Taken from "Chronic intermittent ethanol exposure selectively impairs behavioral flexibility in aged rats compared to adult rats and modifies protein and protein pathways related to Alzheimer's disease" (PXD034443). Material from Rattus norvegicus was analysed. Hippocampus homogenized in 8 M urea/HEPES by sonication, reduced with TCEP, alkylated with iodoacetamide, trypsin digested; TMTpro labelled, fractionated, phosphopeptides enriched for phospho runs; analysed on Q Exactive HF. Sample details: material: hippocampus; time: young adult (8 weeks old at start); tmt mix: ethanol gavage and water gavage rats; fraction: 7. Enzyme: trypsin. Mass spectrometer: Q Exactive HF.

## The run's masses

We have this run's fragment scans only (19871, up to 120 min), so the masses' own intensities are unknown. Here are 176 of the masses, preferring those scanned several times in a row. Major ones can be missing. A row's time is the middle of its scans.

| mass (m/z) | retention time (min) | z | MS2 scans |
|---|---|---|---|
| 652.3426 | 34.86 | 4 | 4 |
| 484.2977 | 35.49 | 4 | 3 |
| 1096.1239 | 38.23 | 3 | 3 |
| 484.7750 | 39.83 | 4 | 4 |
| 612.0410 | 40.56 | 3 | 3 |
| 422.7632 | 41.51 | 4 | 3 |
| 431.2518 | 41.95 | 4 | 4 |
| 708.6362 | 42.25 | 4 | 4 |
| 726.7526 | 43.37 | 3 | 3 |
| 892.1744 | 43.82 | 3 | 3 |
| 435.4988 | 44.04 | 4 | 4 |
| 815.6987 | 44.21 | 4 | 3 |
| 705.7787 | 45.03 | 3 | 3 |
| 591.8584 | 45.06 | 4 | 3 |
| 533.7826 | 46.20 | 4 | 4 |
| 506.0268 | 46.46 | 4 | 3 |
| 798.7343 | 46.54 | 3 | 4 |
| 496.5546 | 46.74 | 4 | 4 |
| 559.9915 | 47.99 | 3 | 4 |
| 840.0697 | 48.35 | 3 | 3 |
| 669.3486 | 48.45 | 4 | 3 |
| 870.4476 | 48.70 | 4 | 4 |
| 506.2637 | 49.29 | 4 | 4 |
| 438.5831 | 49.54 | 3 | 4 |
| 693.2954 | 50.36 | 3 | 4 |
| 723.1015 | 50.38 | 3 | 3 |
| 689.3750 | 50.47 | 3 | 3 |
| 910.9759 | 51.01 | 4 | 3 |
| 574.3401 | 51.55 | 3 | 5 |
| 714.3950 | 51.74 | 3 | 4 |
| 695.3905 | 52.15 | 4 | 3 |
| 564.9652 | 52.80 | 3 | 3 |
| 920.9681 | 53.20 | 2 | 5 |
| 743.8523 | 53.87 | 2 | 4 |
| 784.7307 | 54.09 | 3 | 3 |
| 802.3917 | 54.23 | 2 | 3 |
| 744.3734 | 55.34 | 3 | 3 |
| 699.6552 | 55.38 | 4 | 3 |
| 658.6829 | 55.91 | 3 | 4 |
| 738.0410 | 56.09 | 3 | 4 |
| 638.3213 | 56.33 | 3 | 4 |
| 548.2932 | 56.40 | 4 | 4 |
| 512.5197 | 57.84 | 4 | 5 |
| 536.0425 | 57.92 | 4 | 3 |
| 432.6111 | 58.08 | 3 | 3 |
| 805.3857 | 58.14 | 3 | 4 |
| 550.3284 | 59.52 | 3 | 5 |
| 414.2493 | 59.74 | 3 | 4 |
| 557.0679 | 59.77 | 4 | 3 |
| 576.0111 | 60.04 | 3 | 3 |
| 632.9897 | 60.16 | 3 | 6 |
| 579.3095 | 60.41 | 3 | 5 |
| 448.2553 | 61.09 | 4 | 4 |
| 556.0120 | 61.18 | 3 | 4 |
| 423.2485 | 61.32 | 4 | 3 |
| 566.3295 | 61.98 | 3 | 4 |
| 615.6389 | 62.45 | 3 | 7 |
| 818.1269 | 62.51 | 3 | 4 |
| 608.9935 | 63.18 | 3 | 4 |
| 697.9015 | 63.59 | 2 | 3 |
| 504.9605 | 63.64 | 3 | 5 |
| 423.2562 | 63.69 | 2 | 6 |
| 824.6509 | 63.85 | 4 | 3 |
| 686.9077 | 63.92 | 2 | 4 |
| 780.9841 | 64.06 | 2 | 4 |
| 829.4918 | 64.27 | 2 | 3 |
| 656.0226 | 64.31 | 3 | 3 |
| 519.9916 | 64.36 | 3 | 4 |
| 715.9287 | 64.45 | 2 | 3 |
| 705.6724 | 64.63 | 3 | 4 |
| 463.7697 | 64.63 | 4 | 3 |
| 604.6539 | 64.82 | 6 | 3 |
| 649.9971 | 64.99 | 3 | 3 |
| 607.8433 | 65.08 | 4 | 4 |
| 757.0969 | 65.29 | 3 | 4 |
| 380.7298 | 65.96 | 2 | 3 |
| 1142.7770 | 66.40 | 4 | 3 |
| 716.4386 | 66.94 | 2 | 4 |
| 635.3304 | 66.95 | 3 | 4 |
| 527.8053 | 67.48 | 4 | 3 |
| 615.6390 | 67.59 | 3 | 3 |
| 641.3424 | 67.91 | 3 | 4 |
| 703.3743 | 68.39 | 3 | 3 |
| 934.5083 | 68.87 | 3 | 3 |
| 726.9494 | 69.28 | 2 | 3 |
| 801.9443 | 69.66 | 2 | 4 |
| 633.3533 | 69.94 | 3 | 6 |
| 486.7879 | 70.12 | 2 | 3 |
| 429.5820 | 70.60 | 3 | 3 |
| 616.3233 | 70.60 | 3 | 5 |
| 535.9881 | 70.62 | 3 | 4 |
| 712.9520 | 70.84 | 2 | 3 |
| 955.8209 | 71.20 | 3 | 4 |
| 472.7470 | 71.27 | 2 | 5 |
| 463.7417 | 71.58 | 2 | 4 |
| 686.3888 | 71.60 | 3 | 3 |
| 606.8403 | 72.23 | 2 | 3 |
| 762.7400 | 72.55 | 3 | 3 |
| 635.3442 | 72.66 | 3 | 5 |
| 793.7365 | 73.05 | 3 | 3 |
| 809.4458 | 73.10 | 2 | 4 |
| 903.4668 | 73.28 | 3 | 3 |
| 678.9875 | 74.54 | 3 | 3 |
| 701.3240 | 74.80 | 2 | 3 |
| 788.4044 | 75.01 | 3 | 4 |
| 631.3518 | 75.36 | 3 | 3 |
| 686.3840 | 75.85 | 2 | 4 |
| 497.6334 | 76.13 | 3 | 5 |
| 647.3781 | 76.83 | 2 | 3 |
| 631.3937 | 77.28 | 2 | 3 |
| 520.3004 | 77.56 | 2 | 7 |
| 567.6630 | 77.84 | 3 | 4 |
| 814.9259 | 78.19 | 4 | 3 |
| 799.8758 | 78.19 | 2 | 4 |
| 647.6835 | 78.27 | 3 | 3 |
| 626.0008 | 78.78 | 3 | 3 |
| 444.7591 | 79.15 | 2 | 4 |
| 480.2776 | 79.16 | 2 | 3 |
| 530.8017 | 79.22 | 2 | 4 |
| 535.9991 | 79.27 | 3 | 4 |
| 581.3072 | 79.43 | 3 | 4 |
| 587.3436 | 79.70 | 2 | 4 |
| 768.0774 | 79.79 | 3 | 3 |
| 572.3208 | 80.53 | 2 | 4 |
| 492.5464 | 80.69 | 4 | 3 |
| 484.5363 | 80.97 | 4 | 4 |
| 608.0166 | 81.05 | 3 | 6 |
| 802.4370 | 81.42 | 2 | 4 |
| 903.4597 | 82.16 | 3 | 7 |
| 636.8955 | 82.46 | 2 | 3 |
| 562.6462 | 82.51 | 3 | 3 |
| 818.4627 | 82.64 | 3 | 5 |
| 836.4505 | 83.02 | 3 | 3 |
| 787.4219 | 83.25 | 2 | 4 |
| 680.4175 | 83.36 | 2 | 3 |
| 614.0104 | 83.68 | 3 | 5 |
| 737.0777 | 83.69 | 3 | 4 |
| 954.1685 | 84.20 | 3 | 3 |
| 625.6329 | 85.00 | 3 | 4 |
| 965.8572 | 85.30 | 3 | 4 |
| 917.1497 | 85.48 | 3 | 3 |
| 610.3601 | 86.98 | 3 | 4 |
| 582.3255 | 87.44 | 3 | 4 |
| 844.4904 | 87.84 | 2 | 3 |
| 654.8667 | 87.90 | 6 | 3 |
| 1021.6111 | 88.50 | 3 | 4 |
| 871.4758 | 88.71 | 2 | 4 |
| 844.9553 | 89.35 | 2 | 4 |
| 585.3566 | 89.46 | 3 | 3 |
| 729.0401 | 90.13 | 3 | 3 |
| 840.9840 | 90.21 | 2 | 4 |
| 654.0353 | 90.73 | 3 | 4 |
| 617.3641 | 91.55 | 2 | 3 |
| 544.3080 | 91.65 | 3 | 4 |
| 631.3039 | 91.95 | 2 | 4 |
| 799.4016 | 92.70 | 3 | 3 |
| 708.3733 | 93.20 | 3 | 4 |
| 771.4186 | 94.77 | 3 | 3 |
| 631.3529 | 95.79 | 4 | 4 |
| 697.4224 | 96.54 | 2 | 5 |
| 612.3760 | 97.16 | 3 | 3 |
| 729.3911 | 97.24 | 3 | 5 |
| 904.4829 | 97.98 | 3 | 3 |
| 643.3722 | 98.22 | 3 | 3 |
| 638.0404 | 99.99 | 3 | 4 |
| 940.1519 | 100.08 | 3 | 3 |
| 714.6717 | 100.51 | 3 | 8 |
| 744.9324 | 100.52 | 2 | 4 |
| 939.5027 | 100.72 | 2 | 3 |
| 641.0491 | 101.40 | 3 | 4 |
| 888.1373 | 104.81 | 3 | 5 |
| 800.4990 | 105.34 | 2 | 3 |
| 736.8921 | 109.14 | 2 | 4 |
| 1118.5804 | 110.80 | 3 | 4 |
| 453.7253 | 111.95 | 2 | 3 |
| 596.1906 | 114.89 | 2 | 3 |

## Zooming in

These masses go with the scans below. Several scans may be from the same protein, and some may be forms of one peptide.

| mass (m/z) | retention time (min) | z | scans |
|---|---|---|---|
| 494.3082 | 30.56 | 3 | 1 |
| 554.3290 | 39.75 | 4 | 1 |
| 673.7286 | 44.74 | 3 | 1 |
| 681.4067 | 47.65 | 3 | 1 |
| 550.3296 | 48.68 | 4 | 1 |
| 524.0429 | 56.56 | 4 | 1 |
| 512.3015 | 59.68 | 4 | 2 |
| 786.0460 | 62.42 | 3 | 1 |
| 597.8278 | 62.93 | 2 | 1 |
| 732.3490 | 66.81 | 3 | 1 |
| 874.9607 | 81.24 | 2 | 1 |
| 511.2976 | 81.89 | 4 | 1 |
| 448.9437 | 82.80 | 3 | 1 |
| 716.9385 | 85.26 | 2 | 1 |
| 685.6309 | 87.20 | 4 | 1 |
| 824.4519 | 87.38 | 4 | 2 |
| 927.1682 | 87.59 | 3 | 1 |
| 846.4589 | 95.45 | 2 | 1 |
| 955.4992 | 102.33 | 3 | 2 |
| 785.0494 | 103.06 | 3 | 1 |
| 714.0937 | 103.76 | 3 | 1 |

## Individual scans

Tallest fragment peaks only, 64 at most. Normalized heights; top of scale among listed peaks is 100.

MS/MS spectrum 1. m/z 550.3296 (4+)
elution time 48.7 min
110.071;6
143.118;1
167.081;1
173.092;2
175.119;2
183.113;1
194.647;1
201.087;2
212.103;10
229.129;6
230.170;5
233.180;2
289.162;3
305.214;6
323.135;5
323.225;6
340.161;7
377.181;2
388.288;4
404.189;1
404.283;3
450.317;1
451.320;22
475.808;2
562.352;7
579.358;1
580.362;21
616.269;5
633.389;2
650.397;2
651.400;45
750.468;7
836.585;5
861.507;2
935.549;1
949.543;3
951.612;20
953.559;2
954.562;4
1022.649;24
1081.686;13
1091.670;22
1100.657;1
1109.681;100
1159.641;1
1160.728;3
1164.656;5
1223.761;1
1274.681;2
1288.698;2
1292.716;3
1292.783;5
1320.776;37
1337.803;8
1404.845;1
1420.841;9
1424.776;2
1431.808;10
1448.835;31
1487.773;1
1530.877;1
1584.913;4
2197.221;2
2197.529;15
Peak assignments:
451.320: y1
580.362: y2
651.400: y3
750.468: y4
404.283: b1
836.585: b2
951.612: b3
1022.649: b4
1109.681: b5
1320.776: b7
1448.835: b8
562.352: y2-H2O
633.389: y3-H2O
861.507: y5-NH3
1091.670: b5-H2O
1431.808: b8-NH3
1530.877: b9-NH3
1081.686: a5
1292.783: a7
1420.841: a8
173.092: internal-AE-CO
201.087: internal-AE
212.103: internal-PN
340.161: internal-PNQ
305.214: whole tag
Possible peptides:
* [TMTpro]-VK[TMTpro]DASPNQVAEK[TMTpro] (0.99)

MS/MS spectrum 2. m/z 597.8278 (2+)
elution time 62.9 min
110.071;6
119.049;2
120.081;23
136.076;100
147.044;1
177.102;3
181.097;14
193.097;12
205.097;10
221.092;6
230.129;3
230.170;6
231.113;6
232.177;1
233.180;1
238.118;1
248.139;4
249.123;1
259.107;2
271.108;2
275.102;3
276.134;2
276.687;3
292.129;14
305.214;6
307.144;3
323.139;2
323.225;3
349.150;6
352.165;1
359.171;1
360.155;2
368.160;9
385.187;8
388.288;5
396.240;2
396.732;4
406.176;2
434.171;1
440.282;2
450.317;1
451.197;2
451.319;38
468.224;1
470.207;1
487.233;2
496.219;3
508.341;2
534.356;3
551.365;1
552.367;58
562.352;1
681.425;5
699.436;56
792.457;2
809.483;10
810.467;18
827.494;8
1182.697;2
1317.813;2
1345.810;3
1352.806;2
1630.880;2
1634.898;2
Peak assignments:
451.319: y1
552.367: y2
699.436: y3
827.494: y4
205.097: b2
368.160: b3
496.219: b4
534.356: y2-H2O
681.425: y3-H2O
809.483: y4-H2O
810.467: y4-NH3
177.102: a2
468.224: a4
193.097: internal-GY-CO
221.092: internal-GY
231.113: internal-FT-H2O
248.139: internal-QF-CO
249.123: internal-FT
276.134: internal-QF
292.129: internal-YQ
349.150: internal-GYQ
120.081: imm F
136.076: imm Y
305.214: whole tag
Possible peptides:
* FGYQFTK[TMTpro] (0.98)

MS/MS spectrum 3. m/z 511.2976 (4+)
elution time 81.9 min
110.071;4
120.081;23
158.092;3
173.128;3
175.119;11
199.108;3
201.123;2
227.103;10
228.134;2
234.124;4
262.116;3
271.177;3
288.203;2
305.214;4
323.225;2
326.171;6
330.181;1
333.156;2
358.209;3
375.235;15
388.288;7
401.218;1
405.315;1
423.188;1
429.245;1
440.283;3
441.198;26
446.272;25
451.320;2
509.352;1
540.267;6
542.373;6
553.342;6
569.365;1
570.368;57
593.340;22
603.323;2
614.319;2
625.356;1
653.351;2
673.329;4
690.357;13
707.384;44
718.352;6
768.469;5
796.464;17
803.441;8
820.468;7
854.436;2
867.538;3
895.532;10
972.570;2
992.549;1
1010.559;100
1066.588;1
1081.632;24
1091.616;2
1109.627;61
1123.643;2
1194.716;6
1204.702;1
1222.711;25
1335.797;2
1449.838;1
Peak assignments:
175.119: y1
288.203: y2
375.235: y3
446.272: y4
593.340: y5
707.384: y6
820.468: y7
570.368: b2
796.464: b4
895.532: b5
1010.559: b6
1109.627: b7
1222.711: b8
1335.797: b9
1449.838: b10
158.092: y1-NH3
271.177: y2-NH3
358.209: y3-NH3
429.245: y4-NH3
690.357: y6-NH3
803.441: y7-NH3
553.342: b2-NH3
992.549: b6-H2O
1091.616: b7-H2O
1204.702: b8-H2O
405.315: a1
542.373: a2
768.469: a4
867.538: a5
1081.632: a7
1194.716: a8
173.128: internal-SL-CO
199.108: internal-PE-CO
201.123: internal-SL
227.103: internal-PE
228.134: internal-IN
234.124: internal-NF-CO
262.116: internal-NF
326.171: internal-PEV
333.156: internal-NFA
441.198: internal-PEVD
540.267: internal-PEVDV
653.351: internal-PEVDVL
110.071: imm H
120.081: imm F
305.214: whole tag
Possible peptides:
* K[TMTpro]HPEVDVLINFASLR (0.98)

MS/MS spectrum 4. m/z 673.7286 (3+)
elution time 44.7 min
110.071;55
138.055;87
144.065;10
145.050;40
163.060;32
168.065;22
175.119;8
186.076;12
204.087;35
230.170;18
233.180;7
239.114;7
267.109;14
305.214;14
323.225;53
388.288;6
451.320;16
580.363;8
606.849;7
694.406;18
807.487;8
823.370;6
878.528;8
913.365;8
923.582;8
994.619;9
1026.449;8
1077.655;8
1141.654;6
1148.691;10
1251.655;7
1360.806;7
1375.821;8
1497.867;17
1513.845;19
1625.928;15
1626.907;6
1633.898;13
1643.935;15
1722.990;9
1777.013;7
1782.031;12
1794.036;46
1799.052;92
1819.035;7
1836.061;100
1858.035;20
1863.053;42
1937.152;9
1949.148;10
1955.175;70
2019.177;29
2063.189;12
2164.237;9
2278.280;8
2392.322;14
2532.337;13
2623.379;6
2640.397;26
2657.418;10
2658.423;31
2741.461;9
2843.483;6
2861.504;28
Peak assignments:
451.320: y1
580.363: y2
694.406: y3
807.487: y4
878.528: y5
923.582: b3
994.619: b4
1141.654: b5
606.849: b6^2
1077.655: b5-CH4SO
1148.691: b6-CH4SO
1375.821: b8-CH4SO
2019.177: parent
305.214: whole tag
Possible peptides:
* [TMTpro]-K[TMTpro]GEAM[Oxidation]ALNEK[TMTpro] (0.90)

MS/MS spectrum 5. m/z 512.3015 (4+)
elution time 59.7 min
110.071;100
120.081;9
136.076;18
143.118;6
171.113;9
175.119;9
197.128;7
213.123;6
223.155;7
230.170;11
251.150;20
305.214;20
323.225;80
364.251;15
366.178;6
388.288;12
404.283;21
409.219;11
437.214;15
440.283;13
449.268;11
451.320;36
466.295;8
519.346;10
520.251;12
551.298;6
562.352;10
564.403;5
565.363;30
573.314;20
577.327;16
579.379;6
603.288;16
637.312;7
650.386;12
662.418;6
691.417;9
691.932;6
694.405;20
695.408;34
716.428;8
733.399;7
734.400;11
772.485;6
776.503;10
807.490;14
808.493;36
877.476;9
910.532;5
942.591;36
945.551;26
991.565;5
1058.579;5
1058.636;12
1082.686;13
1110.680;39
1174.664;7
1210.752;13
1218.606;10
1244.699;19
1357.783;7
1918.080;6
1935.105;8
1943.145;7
Peak assignments:
451.320: y1
565.363: y2
694.405: y3
807.490: y4
562.352: b3
366.178: internal-DLH
437.214: internal-ADLH
110.071: imm H
305.214: whole tag
Possible peptides:
* [TMTpro]-LGSQLADLHLENK[TMTpro] (0.90)

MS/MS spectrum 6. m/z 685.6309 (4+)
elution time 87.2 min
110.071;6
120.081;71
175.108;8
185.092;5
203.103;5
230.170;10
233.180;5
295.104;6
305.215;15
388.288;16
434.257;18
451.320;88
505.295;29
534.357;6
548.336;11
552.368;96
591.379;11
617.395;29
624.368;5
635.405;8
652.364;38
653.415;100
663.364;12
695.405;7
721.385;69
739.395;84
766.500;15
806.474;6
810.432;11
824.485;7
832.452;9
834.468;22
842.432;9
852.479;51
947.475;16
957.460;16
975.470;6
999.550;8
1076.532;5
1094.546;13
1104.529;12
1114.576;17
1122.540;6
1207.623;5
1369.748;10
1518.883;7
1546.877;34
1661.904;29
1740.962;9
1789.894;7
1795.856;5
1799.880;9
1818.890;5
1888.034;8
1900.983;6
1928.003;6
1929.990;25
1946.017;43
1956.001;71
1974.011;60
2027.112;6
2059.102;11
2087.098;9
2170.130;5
Peak assignments:
451.320: y1
552.368: y2
653.415: y3
766.500: y4
1740.962: y11
1888.034: y12
434.257: b1
505.295: b2
652.364: b3
739.395: b4
852.479: b5
999.550: b6
1114.576: b7
1546.877: b8
1661.904: b9
1974.011: b13
2087.098: b14
534.357: y2-H2O
635.405: y3-H2O
721.385: b4-H2O
834.468: b5-H2O
1956.001: b13-H2O
2170.130: b15-H2O
624.368: a3
824.485: a5
1518.883: a8
1946.017: a13
2059.102: a14
175.108: internal-TT-CO
185.092: internal-TT-H2O
203.103: internal-TT
548.336: internal-DK[TMTpro]
663.364: internal-DK[TMTpro]D
695.405: internal-FDK[TMTpro]
810.432: internal-FDK[TMTpro]D
120.081: imm F
305.215: whole tag
Possible peptides:
* [TMTpro]-EAFSLFDK[TMTpro]DGDGT[Dehydrated]ITTK[TMTpro] (0.40)
* [TMTpro]-EAFSLFDK[TMTpro]DGD[Dehydrated]GTITTK[TMTpro] (0.35)
* [TMTpro]-EAFSLFDK[TMTpro]D[Dehydrated]GDGTITTK[TMTpro] (0.15)

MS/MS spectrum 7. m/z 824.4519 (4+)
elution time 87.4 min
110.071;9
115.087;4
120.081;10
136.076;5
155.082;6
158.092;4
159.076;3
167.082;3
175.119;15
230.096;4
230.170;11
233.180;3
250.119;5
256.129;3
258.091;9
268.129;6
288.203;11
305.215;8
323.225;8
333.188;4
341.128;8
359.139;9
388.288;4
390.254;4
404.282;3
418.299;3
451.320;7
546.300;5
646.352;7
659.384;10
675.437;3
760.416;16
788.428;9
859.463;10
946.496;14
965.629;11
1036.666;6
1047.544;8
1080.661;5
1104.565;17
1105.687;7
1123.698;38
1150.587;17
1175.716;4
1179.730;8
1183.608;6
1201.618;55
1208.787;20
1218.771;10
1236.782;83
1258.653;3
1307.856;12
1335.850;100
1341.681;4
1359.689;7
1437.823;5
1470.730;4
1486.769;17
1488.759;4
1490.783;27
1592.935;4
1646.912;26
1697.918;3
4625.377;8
Peak assignments:
175.119: y1
333.188: y3
546.300: y5
659.384: y6
788.428: y7
859.463: y8
946.496: y9
1047.544: y10
1104.565: y11
1201.618: y12
1359.689: y14
418.299: b1
965.629: b3
1036.666: b4
1123.698: b5
1236.782: b6
1335.850: b7
1592.935: b9
158.092: y1-NH3
1183.608: y12-H2O
1341.681: y14-H2O
1470.730: y15-H2O
1105.687: b5-H2O
1218.771: b6-H2O
1208.787: a6
1307.856: a7
155.082: internal-PG
159.076: internal-AS
230.096: internal-PC[Carbamidomethyl]-CO
256.129: internal-GTP
258.091: internal-PC[Carbamidomethyl]
341.128: internal-PC[Carbamidomethyl]T-H2O
359.139: internal-PC[Carbamidomethyl]T
305.215: whole tag
Possible peptides:
* [TMTpro]-LK[TMTpro]DASLVPC[Carbamidomethyl]TLEGTPGTSAELNVGTR (0.99)

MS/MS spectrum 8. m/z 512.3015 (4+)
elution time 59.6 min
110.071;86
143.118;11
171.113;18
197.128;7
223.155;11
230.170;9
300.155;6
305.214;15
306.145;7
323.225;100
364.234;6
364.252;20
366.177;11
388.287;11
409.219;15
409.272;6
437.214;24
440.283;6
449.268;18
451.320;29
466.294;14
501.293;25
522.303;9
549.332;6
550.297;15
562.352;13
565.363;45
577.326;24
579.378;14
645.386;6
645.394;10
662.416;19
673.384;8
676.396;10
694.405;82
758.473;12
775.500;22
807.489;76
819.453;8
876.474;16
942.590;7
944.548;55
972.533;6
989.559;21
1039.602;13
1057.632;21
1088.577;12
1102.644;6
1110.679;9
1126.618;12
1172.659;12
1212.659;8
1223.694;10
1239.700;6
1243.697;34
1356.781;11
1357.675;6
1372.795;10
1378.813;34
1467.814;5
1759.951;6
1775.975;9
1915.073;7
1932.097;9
The same precursor as scan 5 and at about the same time. Shared peaks include scan 5's b3, y1, y2, y3 and y4.
Peak assignments:
451.320: y1
565.363: y2
694.405: y3
807.489: y4
944.548: y5
1057.632: y6
1172.659: y7
1243.697: y8
1356.781: y9
562.352: b3
989.559: b7
1102.644: b8
1239.700: b9
676.396: y3-H2O
1467.814: y10-NH3
673.384: b4-NH3
972.533: b7-NH3
300.155: internal-LAD
364.234: internal-LHL
366.177: internal-DLH
437.214: internal-ADLH
110.071: imm H
305.214: whole tag
Possible peptides:
* [TMTpro]-LGSQLADLHLENK[TMTpro] (0.99)

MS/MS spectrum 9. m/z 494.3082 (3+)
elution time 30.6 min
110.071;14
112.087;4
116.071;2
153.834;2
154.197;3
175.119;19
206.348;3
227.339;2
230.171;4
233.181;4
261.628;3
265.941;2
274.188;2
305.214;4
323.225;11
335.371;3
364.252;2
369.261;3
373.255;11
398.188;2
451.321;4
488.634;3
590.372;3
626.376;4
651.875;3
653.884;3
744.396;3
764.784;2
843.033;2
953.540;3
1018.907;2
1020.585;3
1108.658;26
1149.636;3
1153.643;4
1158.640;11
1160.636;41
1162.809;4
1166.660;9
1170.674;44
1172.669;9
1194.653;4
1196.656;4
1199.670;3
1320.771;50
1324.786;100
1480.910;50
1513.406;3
Peak assignments:
175.119: y1
274.188: y2
373.255: y3
744.396: y6
369.261: b1^2
1108.658: b4
488.634: parent-NH3^3
1480.910: parent
112.087: imm R-NH3
305.214: whole tag
Possible peptides:
* [TMTpro]-K[TMTpro]QQDVVR (0.90)

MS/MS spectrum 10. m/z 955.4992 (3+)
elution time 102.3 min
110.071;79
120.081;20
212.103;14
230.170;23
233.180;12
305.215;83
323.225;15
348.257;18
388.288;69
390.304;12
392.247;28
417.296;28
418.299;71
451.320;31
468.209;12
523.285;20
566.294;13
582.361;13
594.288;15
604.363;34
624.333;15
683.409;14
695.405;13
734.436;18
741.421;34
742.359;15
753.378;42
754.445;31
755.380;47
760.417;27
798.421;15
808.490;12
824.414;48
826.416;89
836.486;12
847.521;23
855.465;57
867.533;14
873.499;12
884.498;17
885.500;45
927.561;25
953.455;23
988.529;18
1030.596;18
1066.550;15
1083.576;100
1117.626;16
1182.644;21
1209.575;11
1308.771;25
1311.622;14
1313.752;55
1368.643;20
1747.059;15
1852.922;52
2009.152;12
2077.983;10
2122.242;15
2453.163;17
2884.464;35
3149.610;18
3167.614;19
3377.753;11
Peak assignments:
451.320: y1
582.361: y2
683.409: y3
754.445: y4
867.533: y5
760.417: b5
873.499: b6
988.529: b7
1311.622: b9
1368.643: b10
120.081: imm F
305.215: whole tag
Possible peptides:
* [TMTpro]-GDSPVIDC[Carbamidomethyl]YGPFSGQLIATMK[TMTpro] (0.90)

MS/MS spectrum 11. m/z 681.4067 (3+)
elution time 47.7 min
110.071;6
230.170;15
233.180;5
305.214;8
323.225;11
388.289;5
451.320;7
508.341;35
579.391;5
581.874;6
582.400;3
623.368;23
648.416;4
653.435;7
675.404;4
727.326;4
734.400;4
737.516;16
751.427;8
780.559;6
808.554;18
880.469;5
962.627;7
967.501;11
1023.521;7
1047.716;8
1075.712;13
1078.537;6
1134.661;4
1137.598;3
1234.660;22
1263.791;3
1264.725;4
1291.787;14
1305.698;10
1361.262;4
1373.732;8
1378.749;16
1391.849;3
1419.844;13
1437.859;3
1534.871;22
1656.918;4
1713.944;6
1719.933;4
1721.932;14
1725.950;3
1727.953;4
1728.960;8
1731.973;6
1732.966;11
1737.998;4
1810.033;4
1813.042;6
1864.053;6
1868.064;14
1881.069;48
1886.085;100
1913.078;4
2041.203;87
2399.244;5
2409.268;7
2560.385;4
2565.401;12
Peak assignments:
451.320: y1
508.341: y2
623.368: y3
751.427: y4
880.469: y5
967.501: y6
1137.598: y8
1234.660: y9
1305.698: y10
737.516: b1
808.554: b2
962.627: b4
1075.712: b5
581.874: b6^2
1291.787: b7
1419.844: b8
1534.871: b9
734.400: y4-NH3
780.559: a2
1047.716: a5
1263.791: a7
1391.849: a8
675.404: parent-H2O^3
305.214: whole tag
Possible peptides:
* [TMTpro]-K[TMTpro]APGLSEQN[Deamidated]GK[TMTpro] (0.99)

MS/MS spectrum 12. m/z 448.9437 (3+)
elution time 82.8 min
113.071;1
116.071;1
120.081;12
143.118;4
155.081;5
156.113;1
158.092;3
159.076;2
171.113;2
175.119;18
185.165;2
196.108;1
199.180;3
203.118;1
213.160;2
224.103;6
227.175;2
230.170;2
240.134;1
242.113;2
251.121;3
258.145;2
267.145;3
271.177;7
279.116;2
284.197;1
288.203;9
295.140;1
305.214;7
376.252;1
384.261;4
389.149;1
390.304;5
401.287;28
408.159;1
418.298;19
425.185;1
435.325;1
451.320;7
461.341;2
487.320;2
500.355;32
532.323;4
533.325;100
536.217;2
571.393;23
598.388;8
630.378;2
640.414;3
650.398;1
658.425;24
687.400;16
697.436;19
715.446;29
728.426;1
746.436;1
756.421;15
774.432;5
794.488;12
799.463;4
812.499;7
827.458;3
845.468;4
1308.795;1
Peak assignments:
175.119: y1
288.203: y2
401.287: y3
500.355: y4
571.393: y5
658.425: y6
715.446: y7
812.499: y8
418.298: b1
533.325: b2
630.378: b3
687.400: b4
774.432: b5
845.468: b6
158.092: y1-NH3
271.177: y2-NH3
384.261: y3-NH3
640.414: y6-H2O
697.436: y7-H2O
794.488: y8-H2O
756.421: b5-H2O
827.458: b6-H2O
390.304: a1
746.436: a5
143.118: internal-AV-CO
155.081: internal-PG
159.076: internal-SA
171.113: internal-AV
185.165: internal-VL-CO
199.180: internal-LL-CO
213.160: internal-VL
224.103: internal-PGS-H2O
227.175: internal-LL
240.134: internal-SAV-H2O
242.113: internal-PGS
258.145: internal-SAV
284.197: internal-AVL
305.214: whole tag
Possible peptides:
* [TMTpro]-LDPGSAVLLR (0.99)

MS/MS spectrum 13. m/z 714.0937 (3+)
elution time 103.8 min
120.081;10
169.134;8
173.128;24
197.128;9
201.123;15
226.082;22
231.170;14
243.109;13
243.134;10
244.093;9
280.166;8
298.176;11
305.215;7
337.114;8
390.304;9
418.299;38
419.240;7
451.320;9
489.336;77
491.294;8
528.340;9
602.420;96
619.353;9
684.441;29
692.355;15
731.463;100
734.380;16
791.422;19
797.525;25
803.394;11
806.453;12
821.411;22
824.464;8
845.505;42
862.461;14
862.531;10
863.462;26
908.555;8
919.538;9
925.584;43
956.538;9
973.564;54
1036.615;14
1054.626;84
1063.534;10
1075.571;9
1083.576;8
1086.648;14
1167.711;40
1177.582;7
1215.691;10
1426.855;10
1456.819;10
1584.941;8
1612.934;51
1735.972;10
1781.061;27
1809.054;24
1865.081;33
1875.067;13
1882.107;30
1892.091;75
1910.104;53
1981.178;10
Peak assignments:
231.170: y2
528.340: y5
684.441: y6
797.525: y7
925.584: y8
1054.626: y9
1167.711: y10
418.299: b1
489.336: b2
602.420: b3
731.463: b4
845.505: b5
973.564: b6
1086.648: b7
1215.691: b8
1612.934: b11
1809.054: b13
1910.104: b14
908.555: y8-NH3
1036.615: y9-H2O
956.538: b6-NH3
1892.091: b14-H2O
390.304: a1
1584.941: a11
1781.061: a13
1882.107: a14
169.134: internal-PV-CO
173.128: internal-VT-CO
197.128: internal-PV
201.123: internal-VT
226.082: internal-EN-H2O
243.109: internal-NQ
243.134: internal-LE
244.093: internal-EN
280.166: internal-PVT-H2O
298.176: internal-PVT
305.215: whole tag
Possible peptides:
* [TMTpro]-IALENQLEQLRPVTVL (0.99)

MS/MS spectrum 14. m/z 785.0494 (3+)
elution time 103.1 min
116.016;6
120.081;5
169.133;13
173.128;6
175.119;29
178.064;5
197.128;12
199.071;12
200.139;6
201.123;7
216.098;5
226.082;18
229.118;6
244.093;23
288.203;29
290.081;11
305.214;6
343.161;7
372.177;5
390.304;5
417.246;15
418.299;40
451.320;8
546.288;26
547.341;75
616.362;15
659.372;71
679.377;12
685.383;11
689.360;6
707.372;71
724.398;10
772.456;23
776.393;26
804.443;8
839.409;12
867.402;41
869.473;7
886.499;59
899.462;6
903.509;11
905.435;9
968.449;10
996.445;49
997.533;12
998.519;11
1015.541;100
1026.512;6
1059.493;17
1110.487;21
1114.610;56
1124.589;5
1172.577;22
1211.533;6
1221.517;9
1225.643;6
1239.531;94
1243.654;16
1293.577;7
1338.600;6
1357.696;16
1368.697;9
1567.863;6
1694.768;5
Peak assignments:
175.119: y1
288.203: y2
417.246: y3
546.288: y4
659.372: y5
772.456: y6
886.499: y7
1015.541: y8
1114.610: y9
1243.654: y10
1357.696: y11
418.299: b1
547.341: b2
707.372: b3
867.402: b4
996.445: b5
1110.487: b6
1239.531: b7
1338.600: b8
1694.768: b11
869.473: y7-NH3
997.533: y8-H2O
998.519: y8-NH3
1225.643: y10-H2O
689.360: b3-H2O
1221.517: b7-H2O
390.304: a1
679.377: a3
839.409: a4
968.449: a5
1211.533: a7
201.123: internal-EV-CO
216.098: internal-EN-CO
226.082: internal-EN-H2O
229.118: internal-EV
244.093: internal-EN
290.081: internal-EC[Carbamidomethyl]
343.161: internal-NEV
372.177: internal-IEE
305.214: whole tag
Possible peptides:
* [TMTpro]-LEC[Carbamidomethyl]C[Carbamidomethyl]ENEVENIIEEIR (0.99)

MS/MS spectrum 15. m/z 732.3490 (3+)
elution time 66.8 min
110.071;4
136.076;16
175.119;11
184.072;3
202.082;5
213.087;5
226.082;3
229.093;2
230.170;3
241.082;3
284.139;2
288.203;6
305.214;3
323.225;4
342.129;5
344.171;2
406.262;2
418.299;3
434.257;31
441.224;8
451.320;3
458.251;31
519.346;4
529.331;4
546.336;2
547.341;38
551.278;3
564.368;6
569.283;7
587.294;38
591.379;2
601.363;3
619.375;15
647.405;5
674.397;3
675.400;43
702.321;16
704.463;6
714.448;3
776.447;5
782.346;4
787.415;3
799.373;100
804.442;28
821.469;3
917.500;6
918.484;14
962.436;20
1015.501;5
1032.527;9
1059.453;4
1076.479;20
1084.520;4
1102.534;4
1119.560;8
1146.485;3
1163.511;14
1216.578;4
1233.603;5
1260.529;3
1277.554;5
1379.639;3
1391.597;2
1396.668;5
Peak assignments:
175.119: y1
458.251: y3
587.294: y4
702.321: y5
799.373: y6
962.436: y7
1076.479: y8
1163.511: y9
1277.554: y10
1391.597: y11
434.257: b1
547.341: b2
675.400: b3
804.442: b4
918.484: b5
1032.527: b6
1119.560: b7
1233.603: b8
1396.668: b9
344.171: y2-NH3
441.224: y3-NH3
569.283: y4-H2O
782.346: y6-NH3
1059.453: y8-NH3
1146.485: y9-NH3
1260.529: y10-NH3
529.331: b2-H2O
787.415: b4-NH3
1015.501: b6-NH3
1102.534: b7-NH3
1216.578: b8-NH3
1379.639: b9-NH3
406.262: a1
519.346: a2
647.405: a3
776.447: a4
184.072: internal-NS-H2O
202.082: internal-NS
213.087: internal-PD
229.093: internal-NN
284.139: internal-PW
342.129: internal-PDE
136.076: imm Y
305.214: whole tag
Possible peptides:
* [TMTpro]-ELQENNSNYPDEPWR (0.99)

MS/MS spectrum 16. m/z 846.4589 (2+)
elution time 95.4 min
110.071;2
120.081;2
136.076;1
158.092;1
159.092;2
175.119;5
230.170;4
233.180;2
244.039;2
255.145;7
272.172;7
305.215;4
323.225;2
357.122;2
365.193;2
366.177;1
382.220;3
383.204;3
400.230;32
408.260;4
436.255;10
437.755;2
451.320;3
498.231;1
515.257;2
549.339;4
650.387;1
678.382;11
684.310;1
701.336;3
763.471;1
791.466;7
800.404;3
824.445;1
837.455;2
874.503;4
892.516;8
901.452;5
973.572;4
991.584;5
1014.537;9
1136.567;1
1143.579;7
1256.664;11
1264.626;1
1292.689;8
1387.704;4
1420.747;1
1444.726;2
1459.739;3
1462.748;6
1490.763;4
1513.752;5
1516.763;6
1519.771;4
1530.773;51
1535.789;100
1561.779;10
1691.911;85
Peak assignments:
175.119: y1
272.172: y2
400.230: y3
515.257: y4
701.336: y5
800.404: y6
901.452: y7
1014.537: y8
1143.579: y9
1256.664: y10
436.255: b1
549.339: b2
678.382: b3
791.466: b4
892.516: b5
991.584: b6
1292.689: b8
1420.747: b9
158.092: y1-NH3
255.145: y2-NH3
382.220: y3-H2O
383.204: y3-NH3
498.231: y4-NH3
684.310: y5-NH3
874.503: b5-H2O
973.572: b6-H2O
408.260: a1
650.387: a3
763.471: a4
837.455: parent-H2O^2
1691.911: parent
159.092: imm W
305.215: whole tag
Possible peptides:
* [TMTpro]-MLEITVWDQPR (0.99)

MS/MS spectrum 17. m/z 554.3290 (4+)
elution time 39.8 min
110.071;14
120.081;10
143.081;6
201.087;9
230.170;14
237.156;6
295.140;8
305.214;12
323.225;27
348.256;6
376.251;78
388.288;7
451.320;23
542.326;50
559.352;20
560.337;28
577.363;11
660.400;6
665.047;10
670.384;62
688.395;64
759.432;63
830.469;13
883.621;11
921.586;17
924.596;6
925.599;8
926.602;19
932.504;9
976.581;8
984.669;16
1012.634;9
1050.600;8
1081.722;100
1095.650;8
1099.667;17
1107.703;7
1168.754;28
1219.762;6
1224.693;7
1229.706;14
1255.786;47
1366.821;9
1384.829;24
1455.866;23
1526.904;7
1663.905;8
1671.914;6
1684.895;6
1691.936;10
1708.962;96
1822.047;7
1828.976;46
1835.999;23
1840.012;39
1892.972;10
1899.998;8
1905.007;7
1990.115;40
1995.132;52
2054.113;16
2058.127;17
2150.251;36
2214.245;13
Peak assignments:
451.320: y1
883.621: y2
984.669: y3
1081.722: y4
1168.754: y5
1255.786: y6
1384.829: y7
1455.866: y8
1526.904: y9
376.251: b1
560.337: b3
688.395: b4
759.432: b5
830.469: b6
1366.821: y7-H2O
542.326: b3-H2O
670.384: b4-H2O
348.256: a1
660.400: a4
143.081: internal-AA
201.087: internal-AE
305.214: whole tag
Possible peptides:
* [TMTpro]-APSQAAESSPTK[TMTpro]K[TMTpro] (0.99)

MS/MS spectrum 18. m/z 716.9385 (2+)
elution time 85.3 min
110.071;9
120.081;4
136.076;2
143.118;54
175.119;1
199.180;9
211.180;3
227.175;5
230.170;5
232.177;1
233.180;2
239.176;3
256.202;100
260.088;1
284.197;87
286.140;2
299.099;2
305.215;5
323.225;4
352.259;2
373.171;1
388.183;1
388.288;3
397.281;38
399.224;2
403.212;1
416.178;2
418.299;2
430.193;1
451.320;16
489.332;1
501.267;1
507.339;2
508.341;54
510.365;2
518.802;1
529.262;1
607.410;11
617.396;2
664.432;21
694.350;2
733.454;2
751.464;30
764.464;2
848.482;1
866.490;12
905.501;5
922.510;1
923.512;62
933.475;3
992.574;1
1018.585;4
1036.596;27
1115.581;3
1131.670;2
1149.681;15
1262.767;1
Peak assignments: none
Possible peptides: unidentified

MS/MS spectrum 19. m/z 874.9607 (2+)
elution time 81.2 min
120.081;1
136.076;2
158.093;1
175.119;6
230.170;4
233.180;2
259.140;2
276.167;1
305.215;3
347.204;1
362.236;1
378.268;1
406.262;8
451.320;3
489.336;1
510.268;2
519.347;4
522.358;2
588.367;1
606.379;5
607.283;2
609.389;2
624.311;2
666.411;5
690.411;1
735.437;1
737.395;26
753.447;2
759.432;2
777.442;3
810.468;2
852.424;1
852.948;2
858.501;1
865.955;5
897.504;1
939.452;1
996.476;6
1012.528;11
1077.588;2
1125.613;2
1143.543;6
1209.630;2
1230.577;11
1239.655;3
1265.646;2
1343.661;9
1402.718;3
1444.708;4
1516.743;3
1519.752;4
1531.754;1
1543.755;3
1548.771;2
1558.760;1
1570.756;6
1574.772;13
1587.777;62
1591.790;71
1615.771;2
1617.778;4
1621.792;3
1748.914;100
Peak assignments:
175.119: y1
276.167: y2
347.204: y3
510.268: y4
624.311: y5
737.395: y6
852.424: y7
939.452: y8
996.476: y9
1143.543: y10
1230.577: y11
1343.661: y12
406.262: b1
519.347: b2
606.379: b3
753.447: b4
810.468: b5
897.504: b6
1012.528: b7
1125.613: b8
1239.655: b9
1402.718: b10
158.093: y1-NH3
259.140: y2-NH3
607.283: y5-NH3
588.367: b3-H2O
735.437: b4-H2O
378.268: a1
865.955: parent-H2O^2
1748.914: parent
120.081: imm F
136.076: imm Y
305.215: whole tag
Possible peptides:
* [TMTpro]-TLSFGSDLNYATR (0.99)

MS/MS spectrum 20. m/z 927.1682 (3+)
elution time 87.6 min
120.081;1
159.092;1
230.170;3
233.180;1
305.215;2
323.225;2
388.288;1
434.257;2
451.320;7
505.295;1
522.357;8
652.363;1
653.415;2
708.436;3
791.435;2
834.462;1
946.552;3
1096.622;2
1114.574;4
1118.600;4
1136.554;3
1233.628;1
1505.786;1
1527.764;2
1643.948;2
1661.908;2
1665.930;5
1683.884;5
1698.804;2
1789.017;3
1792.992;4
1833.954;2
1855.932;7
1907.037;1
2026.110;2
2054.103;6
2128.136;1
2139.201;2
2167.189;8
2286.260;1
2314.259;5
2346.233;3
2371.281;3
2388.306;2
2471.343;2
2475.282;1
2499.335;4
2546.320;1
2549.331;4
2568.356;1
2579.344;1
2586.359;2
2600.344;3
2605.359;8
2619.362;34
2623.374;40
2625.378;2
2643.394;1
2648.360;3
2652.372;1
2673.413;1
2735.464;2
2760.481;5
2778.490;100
Peak assignments:
451.320: y1
653.415: y3
1096.622: y8
1233.628: y9
1665.930: y10
2128.136: y14
2346.233: y16
434.257: b1
505.295: b2
652.363: b3
1114.574: b7
1683.884: b9
1855.932: b11
834.462: b5-H2O
120.081: imm F
305.215: whole tag
Possible peptides:
* [TMTpro]-EAFSLFDK[TMTpro]DGDGTITTK[TMTpro] with a sodium ion in place of a proton (+21.982 Da) (unlocalised) (0.40)
* none of these (0.60)

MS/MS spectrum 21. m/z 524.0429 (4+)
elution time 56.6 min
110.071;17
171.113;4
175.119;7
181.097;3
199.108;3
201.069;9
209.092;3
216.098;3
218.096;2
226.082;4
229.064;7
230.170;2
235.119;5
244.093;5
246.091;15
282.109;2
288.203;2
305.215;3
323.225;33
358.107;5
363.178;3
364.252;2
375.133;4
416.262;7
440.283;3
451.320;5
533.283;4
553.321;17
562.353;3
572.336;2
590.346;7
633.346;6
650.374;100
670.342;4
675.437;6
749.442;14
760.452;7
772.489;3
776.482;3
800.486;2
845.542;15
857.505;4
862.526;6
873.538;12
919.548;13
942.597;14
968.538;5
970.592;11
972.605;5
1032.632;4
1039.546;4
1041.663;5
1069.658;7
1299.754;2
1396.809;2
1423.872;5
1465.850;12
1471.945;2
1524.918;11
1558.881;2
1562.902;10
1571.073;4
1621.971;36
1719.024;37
Peak assignments:
175.119: y1
288.203: y2
416.262: y3
553.321: y4
650.374: y5
749.442: y6
862.526: y7
919.548: y8
1032.632: y9
633.346: y5-NH3
1299.754: y12-H2O
1396.809: y13-H2O
363.178: internal-PHQ
110.071: imm H
305.215: whole tag
Possible peptides:
* [TMTpro]-MNEPPTSLGLVPHQIR (0.99)

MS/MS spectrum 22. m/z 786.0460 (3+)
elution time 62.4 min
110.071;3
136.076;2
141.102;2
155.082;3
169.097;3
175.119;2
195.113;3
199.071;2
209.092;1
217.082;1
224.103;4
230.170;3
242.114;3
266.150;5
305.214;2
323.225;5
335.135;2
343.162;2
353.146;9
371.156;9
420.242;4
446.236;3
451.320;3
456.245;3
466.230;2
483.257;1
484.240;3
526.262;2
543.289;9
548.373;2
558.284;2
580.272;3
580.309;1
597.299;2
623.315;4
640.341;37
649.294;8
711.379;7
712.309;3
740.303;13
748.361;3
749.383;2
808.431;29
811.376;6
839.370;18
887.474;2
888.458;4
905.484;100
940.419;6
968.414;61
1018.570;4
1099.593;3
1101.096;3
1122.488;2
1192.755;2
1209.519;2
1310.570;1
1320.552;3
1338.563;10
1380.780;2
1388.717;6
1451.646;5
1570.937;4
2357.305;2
Peak assignments:
175.119: y1
446.236: y4
543.289: y5
640.341: y6
711.379: y7
808.431: y8
905.484: y9
1018.570: y10
1388.717: y14
420.242: b1
580.272: b2
740.303: b3
839.370: b4
968.414: b5
1122.488: b7
1209.519: b8
1338.563: b9
1451.646: b10
526.262: y5-NH3
623.315: y6-NH3
887.474: y9-H2O
888.458: y9-NH3
1320.552: b9-H2O
712.309: a3
811.376: a4
940.419: a5
1310.570: a9
141.102: internal-PA-CO
155.082: internal-PG
169.097: internal-PA
195.113: internal-PP
199.071: internal-SE-H2O
217.082: internal-SE
224.103: internal-PGS-H2O
242.114: internal-PGS
266.150: internal-PPA
371.156: internal-EPGS
466.230: internal-PPPSS
484.240: internal-PGSEL
305.214: whole tag
Possible peptides:
* [TMTpro]-DC[Carbamidomethyl]C[Carbamidomethyl]VEPGSELPPAPPPSSR (0.99)

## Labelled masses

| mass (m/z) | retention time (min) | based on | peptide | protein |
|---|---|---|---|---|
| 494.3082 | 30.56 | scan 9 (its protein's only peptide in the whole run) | [TMTpro]-K[TMTpro]QQDVVR | Sh3bgrl2 (rests on one peptide) |
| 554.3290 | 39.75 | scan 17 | [TMTpro]-APSQAAESSPTK[TMTpro]K[TMTpro] | Reps2 |
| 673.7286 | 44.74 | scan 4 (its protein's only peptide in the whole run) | [TMTpro]-K[TMTpro]GEAM[Oxidation]ALNEK[TMTpro] | Grk6 (or a close relative) (rests on one peptide) |
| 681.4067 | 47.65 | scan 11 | [TMTpro]-K[TMTpro]APGLSEQN[Deamidated]GK[TMTpro] | Rims1 |
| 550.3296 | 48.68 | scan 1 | [TMTpro]-VK[TMTpro]DASPNQVAEK[TMTpro] | Emc8 |
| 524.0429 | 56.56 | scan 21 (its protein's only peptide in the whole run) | [TMTpro]-MNEPPTSLGLVPHQIR | Atg7 (rests on one peptide) |
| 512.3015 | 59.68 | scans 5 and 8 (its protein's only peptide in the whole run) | [TMTpro]-LGSQLADLHLENK[TMTpro] | Fn3krp (rests on one peptide) |
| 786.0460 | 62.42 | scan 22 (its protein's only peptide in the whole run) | [TMTpro]-DC[Carbamidomethyl]C[Carbamidomethyl]VEPGSELPPAPPPSSR | Camk1 (rests on one peptide) |
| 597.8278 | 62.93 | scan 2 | FGYQFTK[TMTpro] | Tmod2 |
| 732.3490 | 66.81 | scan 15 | [TMTpro]-ELQENNSNYPDEPWR | Reps2 |
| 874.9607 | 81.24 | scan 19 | [TMTpro]-TLSFGSDLNYATR | Eif3a |
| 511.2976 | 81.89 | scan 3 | K[TMTpro]HPEVDVLINFASLR | Acly |
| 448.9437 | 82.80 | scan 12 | [TMTpro]-LDPGSAVLLR | Rims1 |
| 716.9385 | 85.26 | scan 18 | not assigned | - |
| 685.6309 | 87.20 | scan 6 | [TMTpro]-EAFSLFDK[TMTpro]DGDGT[Dehydrated]ITTK[TMTpro] (site uncertain) | Calm1 |
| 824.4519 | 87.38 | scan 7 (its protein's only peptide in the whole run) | [TMTpro]-LK[TMTpro]DASLVPC[Carbamidomethyl]TLEGTPGTSAELNVGTR | Rell2 (rests on one peptide) |
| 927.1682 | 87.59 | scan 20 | [TMTpro]-EAFSLFDK[TMTpro]DGDGTITTK[TMTpro] with a sodium ion in place of a proton (+21.982 Da) (unlocalised) (only a guess) | Calm1, if the peptide is right |
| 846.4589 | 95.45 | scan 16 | [TMTpro]-MLEITVWDQPR | Rims1 |
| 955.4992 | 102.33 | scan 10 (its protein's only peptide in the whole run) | [TMTpro]-GDSPVIDC[Carbamidomethyl]YGPFSGQLIATMK[TMTpro] | Efl1 (rests on one peptide) |
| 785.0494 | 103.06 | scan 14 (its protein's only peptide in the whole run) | [TMTpro]-LEC[Carbamidomethyl]C[Carbamidomethyl]ENEVENIIEEIR | Nub1 (rests on one peptide) |
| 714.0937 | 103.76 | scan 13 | [TMTpro]-IALENQLEQLRPVTVL | Reps2 |

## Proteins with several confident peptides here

- Scans 11, 12 and 16: 3 peptides of Regulating synaptic membrane exocytosis protein 1 (Rims1, Q9JIR4). These scans cover residues 295-305, 490-499 and 841-851 of its 1615 residues.
- Scans 13, 15 and 17: 3 peptides of Similar to RalBP1 associated Eps domain containing protein 2 (RalBP1-interacting protein 2) (Predicted) (Reps2, A6K2P2). These scans cover residues 251-265, 531-543 and 634-649 of its 649 residues.